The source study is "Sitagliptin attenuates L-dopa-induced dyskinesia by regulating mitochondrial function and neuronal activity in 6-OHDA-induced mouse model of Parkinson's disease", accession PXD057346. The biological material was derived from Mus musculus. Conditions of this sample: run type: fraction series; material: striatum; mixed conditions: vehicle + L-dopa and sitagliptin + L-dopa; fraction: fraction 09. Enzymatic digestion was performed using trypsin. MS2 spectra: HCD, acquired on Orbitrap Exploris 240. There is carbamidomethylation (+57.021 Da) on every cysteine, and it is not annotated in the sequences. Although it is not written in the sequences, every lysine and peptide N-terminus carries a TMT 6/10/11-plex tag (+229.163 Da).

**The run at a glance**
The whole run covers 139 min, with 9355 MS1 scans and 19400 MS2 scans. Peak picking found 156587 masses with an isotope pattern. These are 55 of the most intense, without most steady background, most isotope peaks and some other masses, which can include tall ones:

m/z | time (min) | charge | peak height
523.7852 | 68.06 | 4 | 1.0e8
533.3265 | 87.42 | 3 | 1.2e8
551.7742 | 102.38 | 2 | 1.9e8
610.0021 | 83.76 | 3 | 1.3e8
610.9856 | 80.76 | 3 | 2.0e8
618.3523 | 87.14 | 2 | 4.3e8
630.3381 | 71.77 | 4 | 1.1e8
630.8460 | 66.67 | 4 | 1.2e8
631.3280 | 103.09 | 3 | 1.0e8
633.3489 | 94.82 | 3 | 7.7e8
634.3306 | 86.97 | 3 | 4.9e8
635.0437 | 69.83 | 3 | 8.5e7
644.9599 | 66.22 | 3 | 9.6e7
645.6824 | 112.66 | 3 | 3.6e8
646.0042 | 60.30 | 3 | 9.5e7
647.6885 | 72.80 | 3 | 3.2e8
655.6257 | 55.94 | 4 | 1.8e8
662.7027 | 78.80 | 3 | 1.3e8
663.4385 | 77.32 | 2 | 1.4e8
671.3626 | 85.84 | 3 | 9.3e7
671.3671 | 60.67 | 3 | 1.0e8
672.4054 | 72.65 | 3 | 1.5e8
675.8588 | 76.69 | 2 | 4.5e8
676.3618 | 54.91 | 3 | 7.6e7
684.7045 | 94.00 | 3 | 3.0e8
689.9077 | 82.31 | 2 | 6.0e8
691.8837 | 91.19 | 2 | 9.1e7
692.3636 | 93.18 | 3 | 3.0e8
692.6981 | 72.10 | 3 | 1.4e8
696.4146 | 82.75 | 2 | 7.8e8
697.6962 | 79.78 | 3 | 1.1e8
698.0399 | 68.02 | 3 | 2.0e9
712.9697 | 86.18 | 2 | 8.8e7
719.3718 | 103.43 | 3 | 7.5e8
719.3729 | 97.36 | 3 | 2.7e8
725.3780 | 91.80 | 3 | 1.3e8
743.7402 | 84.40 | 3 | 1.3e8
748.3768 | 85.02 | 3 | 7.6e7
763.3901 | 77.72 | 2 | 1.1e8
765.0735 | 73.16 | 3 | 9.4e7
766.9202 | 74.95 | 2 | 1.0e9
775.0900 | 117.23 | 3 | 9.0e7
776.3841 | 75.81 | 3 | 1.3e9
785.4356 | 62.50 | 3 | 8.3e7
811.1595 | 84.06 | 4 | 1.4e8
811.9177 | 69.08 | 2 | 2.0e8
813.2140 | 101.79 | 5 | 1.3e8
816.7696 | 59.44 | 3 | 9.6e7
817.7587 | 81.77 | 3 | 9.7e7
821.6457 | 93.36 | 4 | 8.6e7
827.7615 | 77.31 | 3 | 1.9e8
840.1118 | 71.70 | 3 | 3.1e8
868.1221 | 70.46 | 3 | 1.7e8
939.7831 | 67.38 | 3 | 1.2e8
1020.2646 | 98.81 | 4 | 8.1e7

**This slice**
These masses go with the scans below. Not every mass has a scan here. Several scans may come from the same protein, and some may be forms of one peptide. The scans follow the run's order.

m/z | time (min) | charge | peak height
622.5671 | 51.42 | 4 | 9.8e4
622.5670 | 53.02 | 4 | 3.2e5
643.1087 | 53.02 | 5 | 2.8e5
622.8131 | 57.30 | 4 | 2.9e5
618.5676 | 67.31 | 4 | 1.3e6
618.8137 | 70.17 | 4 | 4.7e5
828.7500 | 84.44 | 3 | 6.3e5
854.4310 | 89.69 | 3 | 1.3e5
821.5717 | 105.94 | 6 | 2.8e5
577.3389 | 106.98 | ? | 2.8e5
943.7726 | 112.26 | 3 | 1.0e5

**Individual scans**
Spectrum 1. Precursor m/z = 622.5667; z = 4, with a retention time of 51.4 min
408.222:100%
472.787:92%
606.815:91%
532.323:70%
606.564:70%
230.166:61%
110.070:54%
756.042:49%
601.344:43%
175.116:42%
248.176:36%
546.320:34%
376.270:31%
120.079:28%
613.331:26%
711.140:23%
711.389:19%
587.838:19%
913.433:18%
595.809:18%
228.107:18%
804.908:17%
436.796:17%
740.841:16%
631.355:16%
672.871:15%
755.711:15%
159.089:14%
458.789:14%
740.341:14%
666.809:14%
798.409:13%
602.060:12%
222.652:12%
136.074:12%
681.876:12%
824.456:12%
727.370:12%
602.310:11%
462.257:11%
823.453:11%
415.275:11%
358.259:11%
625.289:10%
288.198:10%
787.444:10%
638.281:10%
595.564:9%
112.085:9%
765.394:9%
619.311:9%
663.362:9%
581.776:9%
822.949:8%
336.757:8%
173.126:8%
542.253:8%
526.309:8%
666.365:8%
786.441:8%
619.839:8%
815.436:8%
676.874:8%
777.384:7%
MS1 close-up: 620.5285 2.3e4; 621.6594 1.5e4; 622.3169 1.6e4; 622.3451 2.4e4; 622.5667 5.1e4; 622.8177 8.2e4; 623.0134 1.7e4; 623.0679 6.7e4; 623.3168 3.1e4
Best hit: KLEDFM[+15.9949]STMDANGERIR
ID confidence: 99%
Explained peaks: 175.116 = y1 +R; 288.198 = y2 +I; 222.652 = y3(2+) +R; 815.436 = y7; 408.222 = y7(2+); 581.776 = y10(2+) +TMD; 625.289 = y11(2+) +S; 415.275 = b3(2+) +KLE; 472.787 = b4(2+) +D; 546.320 = b5(2+) +F; 619.839 = b6(2+) +M[+15.9949]; 613.331 = y5-NH3; 727.370 = y6-NH3; 798.409 = y7-NH3; 913.433 = y8-NH3; 606.564 = precursor-CH4SO(4+); 112.085 = imm(R-NH3); 120.079 = imm(F); 230.166 = intact tag; 606.815 = precursor-CH4SO(4+) M+1

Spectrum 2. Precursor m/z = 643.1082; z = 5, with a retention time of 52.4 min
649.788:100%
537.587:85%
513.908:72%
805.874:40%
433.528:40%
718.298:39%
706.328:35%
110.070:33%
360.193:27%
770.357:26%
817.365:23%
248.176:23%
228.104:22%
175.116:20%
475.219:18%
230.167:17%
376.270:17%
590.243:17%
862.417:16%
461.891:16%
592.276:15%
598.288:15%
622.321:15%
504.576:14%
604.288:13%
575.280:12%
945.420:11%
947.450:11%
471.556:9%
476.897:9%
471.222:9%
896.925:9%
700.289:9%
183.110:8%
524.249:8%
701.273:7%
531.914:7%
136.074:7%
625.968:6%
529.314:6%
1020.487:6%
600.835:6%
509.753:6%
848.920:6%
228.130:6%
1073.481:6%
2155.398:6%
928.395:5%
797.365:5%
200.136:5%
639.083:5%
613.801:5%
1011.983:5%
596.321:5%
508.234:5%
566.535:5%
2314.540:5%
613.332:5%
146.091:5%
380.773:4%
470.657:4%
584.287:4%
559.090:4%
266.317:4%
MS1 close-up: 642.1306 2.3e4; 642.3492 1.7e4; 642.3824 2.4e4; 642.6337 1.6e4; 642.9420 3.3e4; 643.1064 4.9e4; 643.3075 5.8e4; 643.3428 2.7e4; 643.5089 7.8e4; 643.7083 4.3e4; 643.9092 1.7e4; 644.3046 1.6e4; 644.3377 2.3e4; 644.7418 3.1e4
Best hit: RHCAYEHDIQALSTQVQQVQDDGQR
ID confidence: 99%
Explained peaks: 175.116 = y1 +R; 360.193 = y3 +GQ; 475.219 = y4 +D; 590.243 = y5 +D; 718.298 = y6 +Q; 817.365 = y7 +V; 945.420 = y8 +Q; 1073.481 = y9 +Q; 592.276 = b7(2+); 649.788 = b8(2+) +D; 433.528 = b8(3+); 706.328 = b9(2+) +I; 471.222 = b9(3+); 770.357 = b10(2+) +Q; 513.908 = b10(3+); 805.874 = b11(2+) +A; 537.587 = b11(3+); 862.417 = b12(2+) +L; 575.280 = b12(3+); 604.288 = b13(3+) +S; 1020.487 = b15(2+) +TQ; 700.289 = y6-H2O; 701.273 = y6-NH3; 928.395 = y8-NH3; 797.365 = b11-NH3(2+); 896.925 = b13-H2O(2+); 947.450 = b14-H2O(2+); 200.136 = int(QV-CO); 228.130 = int(QV); 110.070 = imm(H); 136.074 = imm(Y); 230.167 = intact tag; 471.556 = b9(3+) M+1

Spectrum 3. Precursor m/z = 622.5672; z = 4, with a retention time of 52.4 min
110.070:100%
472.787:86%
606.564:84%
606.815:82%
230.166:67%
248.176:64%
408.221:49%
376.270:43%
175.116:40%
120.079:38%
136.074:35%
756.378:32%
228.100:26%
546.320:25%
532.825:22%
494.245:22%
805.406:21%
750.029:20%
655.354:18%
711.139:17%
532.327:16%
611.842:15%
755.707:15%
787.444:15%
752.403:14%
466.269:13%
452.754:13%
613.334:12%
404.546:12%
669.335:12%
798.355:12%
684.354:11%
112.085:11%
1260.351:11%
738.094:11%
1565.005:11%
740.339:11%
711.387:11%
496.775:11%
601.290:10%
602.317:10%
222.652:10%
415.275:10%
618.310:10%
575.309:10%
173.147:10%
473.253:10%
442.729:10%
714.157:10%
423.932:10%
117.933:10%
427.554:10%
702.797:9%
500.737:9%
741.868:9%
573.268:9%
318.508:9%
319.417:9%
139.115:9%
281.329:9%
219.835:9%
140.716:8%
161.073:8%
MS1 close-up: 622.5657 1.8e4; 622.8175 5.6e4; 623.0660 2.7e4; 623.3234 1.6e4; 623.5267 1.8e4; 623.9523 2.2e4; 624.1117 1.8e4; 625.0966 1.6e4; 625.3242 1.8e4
Same precursor as scan 1. A modification may sit on another residue here, which would move the fragments between the two sites. Recurring here: scan 1's b3(2+), b4(2+), b5(2+), y1, y3(2+) and y7(2+).
Best hit: KLEDFMSTM[+15.9949]DANGERIR
ID confidence: 98%
Explained peaks: 175.116 = y1 +R; 222.652 = y3(2+) +RI; 408.221 = y7(2+); 415.275 = b3(2+) +KLE; 472.787 = b4(2+) +D; 546.320 = b5(2+) +F; 611.842 = b6(2+) +M; 655.354 = b7(2+) +S; 613.334 = y5-NH3; 606.564 = precursor-CH4SO(4+); 618.310 = precursor-NH3(4+); 112.085 = imm(R-NH3); 120.079 = imm(F); 230.166 = intact tag; 606.815 = precursor-CH4SO(4+) M+1

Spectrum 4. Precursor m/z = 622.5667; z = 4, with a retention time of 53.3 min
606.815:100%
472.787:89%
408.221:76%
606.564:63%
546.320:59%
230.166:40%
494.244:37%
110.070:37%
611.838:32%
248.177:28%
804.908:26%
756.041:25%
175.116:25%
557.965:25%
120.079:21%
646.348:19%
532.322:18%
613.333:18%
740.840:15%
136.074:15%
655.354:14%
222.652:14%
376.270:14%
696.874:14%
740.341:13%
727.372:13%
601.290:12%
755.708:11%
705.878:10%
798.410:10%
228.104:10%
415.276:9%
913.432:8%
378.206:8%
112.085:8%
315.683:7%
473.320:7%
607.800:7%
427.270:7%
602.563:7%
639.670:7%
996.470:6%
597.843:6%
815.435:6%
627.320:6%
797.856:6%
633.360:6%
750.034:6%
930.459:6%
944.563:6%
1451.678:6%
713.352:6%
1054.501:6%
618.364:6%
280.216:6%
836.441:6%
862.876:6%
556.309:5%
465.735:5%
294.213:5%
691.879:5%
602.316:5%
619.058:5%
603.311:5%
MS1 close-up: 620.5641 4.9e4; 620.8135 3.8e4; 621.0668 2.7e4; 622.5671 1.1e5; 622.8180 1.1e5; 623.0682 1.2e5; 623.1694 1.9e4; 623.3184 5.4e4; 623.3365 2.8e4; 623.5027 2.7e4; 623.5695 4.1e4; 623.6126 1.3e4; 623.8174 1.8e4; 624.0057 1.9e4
Same precursor as scan 1, but 2 min later. A modification may sit on another residue here, which would move the fragments between the two sites. Recurring here: that scan's b3(2+), b4(2+), b5(2+), y1, y3(2+), y7 and y7(2+).
Best hit: KLEDFMSTM[+15.9949]DANGERIR
ID confidence: 99%
Explained peaks: 175.116 = y1 +R; 222.652 = y3(2+) +RI; 315.683 = y5(2+) +GE; 815.435 = y7 +AN; 408.221 = y7(2+); 930.459 = y8 +D; 465.735 = y8(2+); 294.213 = b1(2+) +K; 415.276 = b3(2+) +LE; 944.563 = b4 +D; 472.787 = b4(2+); 546.320 = b5(2+) +F; 611.838 = b6(2+) +M; 655.354 = b7(2+) +S; 705.878 = b8(2+) +T; 427.270 = y3-NH3; 556.309 = y4-NH3; 613.333 = y5-NH3; 727.372 = y6-NH3; 798.410 = y7-NH3; 913.432 = y8-NH3; 646.348 = b7-H2O(2+); 696.874 = b8-H2O(2+); 606.564 = precursor-CH4SO(4+); 112.085 = imm(R-NH3); 120.079 = imm(F); 230.166 = intact tag; 606.815 = precursor-CH4SO(4+) M+1

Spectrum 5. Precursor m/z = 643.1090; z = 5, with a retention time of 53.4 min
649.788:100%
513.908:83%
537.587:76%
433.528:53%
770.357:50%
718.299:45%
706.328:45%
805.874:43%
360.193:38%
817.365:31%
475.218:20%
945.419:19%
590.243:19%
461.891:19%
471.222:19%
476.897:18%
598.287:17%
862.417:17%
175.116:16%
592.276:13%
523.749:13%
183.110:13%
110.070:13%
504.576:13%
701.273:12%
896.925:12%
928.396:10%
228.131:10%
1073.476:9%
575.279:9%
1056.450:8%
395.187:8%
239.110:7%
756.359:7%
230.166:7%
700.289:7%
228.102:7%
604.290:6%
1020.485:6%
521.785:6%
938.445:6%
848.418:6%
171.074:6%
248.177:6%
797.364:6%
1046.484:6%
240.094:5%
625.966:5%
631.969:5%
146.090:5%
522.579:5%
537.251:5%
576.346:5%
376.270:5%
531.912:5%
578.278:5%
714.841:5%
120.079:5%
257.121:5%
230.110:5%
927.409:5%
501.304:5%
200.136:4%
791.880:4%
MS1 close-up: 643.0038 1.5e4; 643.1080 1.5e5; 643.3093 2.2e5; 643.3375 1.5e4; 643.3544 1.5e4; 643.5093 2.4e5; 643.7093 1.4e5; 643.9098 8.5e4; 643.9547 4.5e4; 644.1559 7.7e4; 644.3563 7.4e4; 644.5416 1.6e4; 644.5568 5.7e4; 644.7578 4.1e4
The same precursor as scan 2. Shared peaks include scan 2's y1, y3, y4, y5, y6, y7, y8 and y9.
Best hit: RHCAYEHDIQALSTQVQQVQDDGQR
ID confidence: 99%
Explained peaks: 175.116 = y1 +R; 360.193 = y3 +GQ; 475.218 = y4 +D; 590.243 = y5 +D; 718.299 = y6 +Q; 817.365 = y7 +V; 945.419 = y8 +Q; 1073.476 = y9 +Q; 1046.484 = b6; 523.749 = b6(2+); 592.276 = b7(2+) +H; 395.187 = b7(3+); 649.788 = b8(2+) +D; 433.528 = b8(3+); 706.328 = b9(2+) +I; 471.222 = b9(3+); 770.357 = b10(2+) +Q; 513.908 = b10(3+); 805.874 = b11(2+) +A; 537.587 = b11(3+); 862.417 = b12(2+) +L; 575.279 = b12(3+); 604.290 = b13(3+) +S; 1020.485 = b15(2+) +TQ; 756.359 = b17(3+) +VQ; 700.289 = y6-H2O; 701.273 = y6-NH3; 927.409 = y8-H2O; 928.396 = y8-NH3; 1056.450 = y9-NH3; 797.364 = b11-NH3(2+); 896.925 = b13-H2O(2+); 200.136 = int(QV-CO); 228.131 = int(QV); 230.110 = int(TQ); 257.121 = int(QQ); 110.070 = imm(H); 230.166 = intact tag

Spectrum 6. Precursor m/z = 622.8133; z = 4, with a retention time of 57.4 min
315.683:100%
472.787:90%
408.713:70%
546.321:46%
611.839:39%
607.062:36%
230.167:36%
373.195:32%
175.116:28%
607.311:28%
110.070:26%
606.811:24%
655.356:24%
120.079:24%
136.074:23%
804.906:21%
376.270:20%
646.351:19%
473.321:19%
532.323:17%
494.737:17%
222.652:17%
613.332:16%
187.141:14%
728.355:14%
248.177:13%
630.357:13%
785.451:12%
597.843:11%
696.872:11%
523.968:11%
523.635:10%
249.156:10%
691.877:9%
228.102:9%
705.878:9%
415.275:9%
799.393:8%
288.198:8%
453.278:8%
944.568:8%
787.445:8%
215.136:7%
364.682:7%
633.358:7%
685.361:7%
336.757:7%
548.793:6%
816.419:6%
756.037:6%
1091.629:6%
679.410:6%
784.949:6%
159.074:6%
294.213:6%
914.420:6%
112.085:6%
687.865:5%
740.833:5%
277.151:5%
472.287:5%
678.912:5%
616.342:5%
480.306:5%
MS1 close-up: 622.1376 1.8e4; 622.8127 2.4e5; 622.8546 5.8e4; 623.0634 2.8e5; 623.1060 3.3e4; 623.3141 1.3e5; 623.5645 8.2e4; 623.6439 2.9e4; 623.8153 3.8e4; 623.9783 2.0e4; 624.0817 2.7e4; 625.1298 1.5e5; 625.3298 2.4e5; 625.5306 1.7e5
Compared with scan 3, the neutral mass is about 0.98 Da heavier. Shared peaks include that scan's b3(2+), b4(2+), b5(2+), b6(2+), b7(2+), y1 and y3(2+). Moved by the same mass, divided by the ion's charge: that scan's y7(2+) to 408.713.
Best hit: KLEDFMSTM[+15.9949]DAN[+0.9840]GERIR
ID confidence: 98%
Explained peaks: 175.116 = y1 +R; 288.198 = y2 +I; 222.652 = y3(2+) +R; 630.357 = y5 +GE; 315.683 = y5(2+); 373.195 = y6(2+) +N[+0.9840]; 816.419 = y7 +A; 408.713 = y7(2+); 294.213 = b1(2+) +K; 415.275 = b3(2+) +LE; 944.568 = b4 +D; 472.787 = b4(2+); 1091.629 = b5 +F; 546.321 = b5(2+); 611.839 = b6(2+) +M; 655.356 = b7(2+) +S; 705.878 = b8(2+) +T; 613.332 = y5-NH3; 728.355 = y6-NH3; 364.682 = y6-NH3(2+); 799.393 = y7-NH3; 914.420 = y8-NH3; 646.351 = b7-H2O(2+); 696.872 = b8-H2O(2+); 606.811 = precursor-CH4SO(4+); 112.085 = imm(R-NH3); 120.079 = imm(F); 230.167 = intact tag; 607.062 = precursor-CH4SO(4+) M+1; 607.311 = precursor-CH4SO(4+) M+2

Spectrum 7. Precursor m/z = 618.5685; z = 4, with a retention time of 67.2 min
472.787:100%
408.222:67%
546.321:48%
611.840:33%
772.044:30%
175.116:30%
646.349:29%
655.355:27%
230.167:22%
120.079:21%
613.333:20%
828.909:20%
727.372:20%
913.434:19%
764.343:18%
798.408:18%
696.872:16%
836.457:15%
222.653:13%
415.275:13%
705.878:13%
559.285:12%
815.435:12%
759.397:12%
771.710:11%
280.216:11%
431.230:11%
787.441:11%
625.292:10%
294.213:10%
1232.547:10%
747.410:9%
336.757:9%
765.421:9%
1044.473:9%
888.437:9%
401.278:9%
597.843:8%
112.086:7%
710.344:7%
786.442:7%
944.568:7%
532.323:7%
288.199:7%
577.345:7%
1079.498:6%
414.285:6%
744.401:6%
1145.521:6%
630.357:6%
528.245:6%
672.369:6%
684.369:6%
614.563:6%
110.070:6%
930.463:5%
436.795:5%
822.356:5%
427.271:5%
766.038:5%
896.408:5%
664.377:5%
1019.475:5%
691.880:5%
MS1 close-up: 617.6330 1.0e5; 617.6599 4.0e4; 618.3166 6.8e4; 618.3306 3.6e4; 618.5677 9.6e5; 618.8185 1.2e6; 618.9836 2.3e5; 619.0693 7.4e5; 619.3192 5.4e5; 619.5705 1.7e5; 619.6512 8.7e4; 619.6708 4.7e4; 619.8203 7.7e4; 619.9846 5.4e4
Against scan 1, the neutral mass is about 15.99 Da lighter. Shared peaks include that scan's b4(2+), b5(2+), y1, y2, y3(2+), y7, y7(2+) and y11(2+). Shifted by that mass, divided by the ion's charge: that scan's b6(2+) to 611.840.
Best hit: KLEDFMSTMDANGERIR
ID confidence: 99%
Explained peaks: 175.116 = y1 +R; 288.199 = y2 +I; 222.653 = y3(2+) +R; 630.357 = y5 +GE; 744.401 = y6 +N; 815.435 = y7 +A; 408.222 = y7(2+); 930.463 = y8 +D; 625.292 = y11(2+) +STM; 764.343 = y13(2+) +FM; 294.213 = b1(2+) +K; 415.275 = b3(2+) +LE; 944.568 = b4 +D; 472.787 = b4(2+); 546.321 = b5(2+) +F; 611.840 = b6(2+) +M; 655.355 = b7(2+) +S; 705.878 = b8(2+) +T; 828.909 = b10(2+) +MD; 427.271 = y3-NH3; 613.333 = y5-NH3; 727.372 = y6-NH3; 798.408 = y7-NH3; 913.434 = y8-NH3; 1044.473 = y9-NH3; 1145.521 = y10-NH3; 1232.547 = y11-NH3; 646.349 = b7-H2O(2+); 696.872 = b8-H2O(2+); 112.086 = imm(R-NH3); 120.079 = imm(F); 230.167 = intact tag

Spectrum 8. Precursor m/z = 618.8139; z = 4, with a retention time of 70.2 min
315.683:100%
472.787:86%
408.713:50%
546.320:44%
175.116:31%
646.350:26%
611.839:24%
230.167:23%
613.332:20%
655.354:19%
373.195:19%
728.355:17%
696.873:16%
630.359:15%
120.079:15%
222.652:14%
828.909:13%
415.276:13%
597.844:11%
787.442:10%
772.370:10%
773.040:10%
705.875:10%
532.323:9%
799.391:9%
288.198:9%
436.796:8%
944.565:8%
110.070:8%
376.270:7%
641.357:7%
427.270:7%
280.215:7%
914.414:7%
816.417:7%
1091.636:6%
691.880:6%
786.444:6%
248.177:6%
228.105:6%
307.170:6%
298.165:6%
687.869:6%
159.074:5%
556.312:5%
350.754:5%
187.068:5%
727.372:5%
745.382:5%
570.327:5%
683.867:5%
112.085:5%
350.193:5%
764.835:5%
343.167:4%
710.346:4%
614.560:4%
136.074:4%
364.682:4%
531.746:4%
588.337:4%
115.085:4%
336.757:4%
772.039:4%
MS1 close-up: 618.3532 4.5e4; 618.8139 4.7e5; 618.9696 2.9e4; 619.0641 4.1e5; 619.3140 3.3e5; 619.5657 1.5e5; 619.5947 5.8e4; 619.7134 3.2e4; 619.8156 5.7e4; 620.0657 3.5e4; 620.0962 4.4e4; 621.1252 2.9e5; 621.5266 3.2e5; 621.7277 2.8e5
Against scan 7, this peptide measures about 0.98 Da heavier. Shared peaks include scan 7's b6(2+), b7(2+), b8(2+), b10(2+), y1, y2, y3(2+) and y5. Shifted by that mass, divided by the ion's charge: that scan's y6 to 745.382, y7 to 816.417, y7(2+) to 408.713, y13(2+) to 764.835.
Best hit: KLEDFMSTMDAN[+0.9840]GERIR
ID confidence: 99%
Explained peaks: 175.116 = y1 +R; 288.198 = y2 +I; 222.652 = y3(2+) +R; 630.359 = y5 +GE; 315.683 = y5(2+); 745.382 = y6 +N[+0.9840]; 373.195 = y6(2+); 816.417 = y7 +A; 408.713 = y7(2+); 531.746 = y9(2+) +MD; 764.835 = y13(2+); 350.754 = b2(2+) +KL; 415.276 = b3(2+) +E; 944.565 = b4 +D; 472.787 = b4(2+); 1091.636 = b5 +F; 546.320 = b5(2+); 611.839 = b6(2+) +M; 655.354 = b7(2+) +S; 705.875 = b8(2+) +T; 828.909 = b10(2+) +MD; 427.270 = y3-NH3; 556.312 = y4-NH3; 613.332 = y5-NH3; 307.170 = y5-NH3(2+); 727.372 = y6-H2O; 728.355 = y6-NH3; 364.682 = y6-NH3(2+); 799.391 = y7-NH3; 914.414 = y8-NH3; 646.350 = b7-H2O(2+); 696.873 = b8-H2O(2+); 614.560 = precursor-NH3(4+); 159.074 = int(DA-CO); 187.068 = int(DA); 343.167 = int(GER); 112.085 = imm(R-NH3); 120.079 = imm(F); 230.167 = intact tag

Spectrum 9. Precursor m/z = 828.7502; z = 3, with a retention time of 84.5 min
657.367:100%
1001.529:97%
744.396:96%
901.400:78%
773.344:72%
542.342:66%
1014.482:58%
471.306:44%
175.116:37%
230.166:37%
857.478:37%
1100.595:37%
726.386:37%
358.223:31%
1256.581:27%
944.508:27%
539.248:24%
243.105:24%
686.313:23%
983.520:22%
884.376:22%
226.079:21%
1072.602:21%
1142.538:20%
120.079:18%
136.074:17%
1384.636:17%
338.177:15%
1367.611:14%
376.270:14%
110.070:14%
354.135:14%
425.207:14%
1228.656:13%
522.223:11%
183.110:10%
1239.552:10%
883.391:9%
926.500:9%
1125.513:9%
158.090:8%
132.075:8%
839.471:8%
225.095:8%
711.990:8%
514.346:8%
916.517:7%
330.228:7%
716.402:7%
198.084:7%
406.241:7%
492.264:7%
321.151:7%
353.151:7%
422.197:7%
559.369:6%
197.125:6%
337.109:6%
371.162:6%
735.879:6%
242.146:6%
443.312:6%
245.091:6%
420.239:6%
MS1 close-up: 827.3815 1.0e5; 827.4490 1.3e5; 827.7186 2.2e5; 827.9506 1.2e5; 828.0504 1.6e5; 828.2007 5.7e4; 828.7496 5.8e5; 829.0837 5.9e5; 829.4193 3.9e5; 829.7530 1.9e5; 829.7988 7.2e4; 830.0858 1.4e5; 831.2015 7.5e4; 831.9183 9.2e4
Best hit: QLAN[+0.9840]SLSGVQNQLQSFNSYR
ID confidence: 99%
Explained peaks: 175.116 = y1 +R; 338.177 = y2 +Y; 425.207 = y3 +S; 539.248 = y4 +N; 686.313 = y5 +F; 773.344 = y6 +S; 901.400 = y7 +Q; 1014.482 = y8 +L; 1142.538 = y9 +Q; 1256.581 = y10 +N; 1384.636 = y11 +Q; 358.223 = b1 +Q; 471.306 = b2 +L; 542.342 = b3 +A; 657.367 = b4 +N[+0.9840]; 744.396 = b5 +S; 857.478 = b6 +L; 944.508 = b7 +S; 1001.529 = b8 +G; 1100.595 = b9 +V; 1228.656 = b10 +Q; 158.090 = y1-NH3; 321.151 = y2-NH3; 522.223 = y4-NH3; 883.391 = y7-H2O; 884.376 = y7-NH3; 1125.513 = y9-NH3; 1239.552 = y10-NH3; 1367.611 = y11-NH3; 726.386 = b5-H2O; 839.471 = b6-H2O; 926.500 = b7-H2O; 983.520 = b8-H2O; 330.228 = a1; 443.312 = a2; 514.346 = a3; 716.402 = a5; 916.517 = a7; 1072.602 = a9; 242.146 = int(QL); 243.105 = int(QN); 371.162 = int(QNQ); 120.079 = imm(F); 136.074 = imm(Y); 230.166 = intact tag

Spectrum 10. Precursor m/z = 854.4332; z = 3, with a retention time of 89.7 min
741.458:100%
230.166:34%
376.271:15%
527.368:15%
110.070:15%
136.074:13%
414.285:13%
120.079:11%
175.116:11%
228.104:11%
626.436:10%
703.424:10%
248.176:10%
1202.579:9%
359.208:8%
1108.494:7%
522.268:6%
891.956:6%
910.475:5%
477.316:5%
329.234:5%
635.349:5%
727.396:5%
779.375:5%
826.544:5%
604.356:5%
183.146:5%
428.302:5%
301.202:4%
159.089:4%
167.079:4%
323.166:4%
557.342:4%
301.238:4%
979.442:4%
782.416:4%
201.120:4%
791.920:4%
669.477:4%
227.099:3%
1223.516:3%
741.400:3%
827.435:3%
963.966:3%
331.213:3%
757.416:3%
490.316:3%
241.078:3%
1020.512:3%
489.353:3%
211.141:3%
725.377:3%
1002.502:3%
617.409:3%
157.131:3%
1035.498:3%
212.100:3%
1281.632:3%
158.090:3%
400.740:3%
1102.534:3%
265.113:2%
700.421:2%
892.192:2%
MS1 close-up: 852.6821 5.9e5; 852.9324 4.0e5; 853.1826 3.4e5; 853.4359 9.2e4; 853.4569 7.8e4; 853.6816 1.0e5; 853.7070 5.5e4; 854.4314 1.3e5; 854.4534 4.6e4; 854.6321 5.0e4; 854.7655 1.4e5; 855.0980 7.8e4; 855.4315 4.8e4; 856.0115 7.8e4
Best hit: EYLFQAKDEAEMSSWLR
ID confidence: 99%
Explained peaks: 175.116 = y1 +R; 779.375 = y6; 979.442 = y8 +AE; 1108.494 = y9 +E; 1223.516 = y10 +D; 963.966 = y14(2+); 1020.512 = y15(2+) +L; 359.208 = b1 +E; 522.268 = b2 +Y; 635.349 = b3 +L; 782.416 = b4 +F; 910.475 = b5 +Q; 727.396 = b8(2+) +AKD; 791.920 = b9(2+) +E; 827.435 = b10(2+) +A; 891.956 = b11(2+) +E; 158.090 = y1-NH3; 1035.498 = b14-H2O(2+); 331.213 = a1; 120.079 = imm(F); 136.074 = imm(Y); 159.089 = imm(W); 230.166 = intact tag

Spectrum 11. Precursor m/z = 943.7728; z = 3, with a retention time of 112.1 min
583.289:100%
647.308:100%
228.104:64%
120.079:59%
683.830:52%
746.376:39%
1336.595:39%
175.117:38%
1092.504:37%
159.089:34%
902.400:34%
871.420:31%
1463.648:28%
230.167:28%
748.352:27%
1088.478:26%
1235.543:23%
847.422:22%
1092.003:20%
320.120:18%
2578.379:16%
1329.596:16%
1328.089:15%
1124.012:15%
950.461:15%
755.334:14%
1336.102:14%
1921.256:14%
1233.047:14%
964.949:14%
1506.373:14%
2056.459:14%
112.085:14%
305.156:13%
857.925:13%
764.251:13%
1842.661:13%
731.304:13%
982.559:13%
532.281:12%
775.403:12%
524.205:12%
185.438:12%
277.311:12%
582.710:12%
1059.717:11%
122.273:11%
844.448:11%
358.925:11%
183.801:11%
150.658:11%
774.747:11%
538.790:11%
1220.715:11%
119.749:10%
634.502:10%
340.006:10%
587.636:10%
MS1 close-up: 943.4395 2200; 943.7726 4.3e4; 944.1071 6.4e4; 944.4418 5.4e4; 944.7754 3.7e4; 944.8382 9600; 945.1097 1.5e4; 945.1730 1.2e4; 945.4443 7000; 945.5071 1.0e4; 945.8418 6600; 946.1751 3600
Best hit: SSAGDVTTRFDEVFWFGDFNFR
ID confidence: 99%
Explained peaks: 175.117 = y1 +R; 583.289 = y4 +FNF; 755.334 = y6 +GD; 902.400 = y7 +F; 1088.478 = y8 +W; 1235.543 = y9 +F; 1463.648 = y11 +EV; 1092.003 = y17(2+); 532.281 = b4; 647.308 = b5 +D; 746.376 = b6 +V; 847.422 = b7 +T; 683.830 = b11(2+); 748.352 = b12(2+) +E; 871.420 = b14(2+) +VF; 1124.012 = b18(2+); 1328.089 = b21(2+) +FNF; 305.156 = y2-NH3; 320.120 = int(FGD); 524.205 = int(DFNF); 112.085 = imm(R-NH3); 120.079 = imm(F); 159.089 = imm(W); 230.167 = intact tag; 1092.504 = y17(2+) M+1

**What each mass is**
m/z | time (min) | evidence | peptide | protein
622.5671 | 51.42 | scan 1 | KLEDFM[+15.9949]STMDANGERIR | Sptbn2
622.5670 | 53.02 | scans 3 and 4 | KLEDFMSTM[+15.9949]DANGERIR | Sptbn2
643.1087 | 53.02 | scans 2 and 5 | RHCAYEHDIQALSTQVQQVQDDGQR | Sptbn2
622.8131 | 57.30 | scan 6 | KLEDFMSTM[+15.9949]DAN[+0.9840]GERIR | Sptbn2
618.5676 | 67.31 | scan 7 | KLEDFMSTMDANGERIR | Sptbn2
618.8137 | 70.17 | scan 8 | KLEDFMSTMDAN[+0.9840]GERIR | Sptbn2
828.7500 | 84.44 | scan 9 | QLAN[+0.9840]SLSGVQNQLQSFNSYR | Sptbn2
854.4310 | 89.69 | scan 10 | EYLFQAKDEAEMSSWLR | Sptbn2
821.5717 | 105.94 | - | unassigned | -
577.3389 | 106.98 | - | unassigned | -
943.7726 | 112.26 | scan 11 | SSAGDVTTRFDEVFWFGDFNFR | Inpp5e

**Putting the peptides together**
- Scans 1, 2, 3, 4, 5, 6, 7, 8, 9 and 10: 4 peptides of Spectrin beta chain (Sptbn2, Q68FG2). These scans cover residues 332-351, 1213-1229, 1841-1865 and 2305-2321 of its 2388 residues.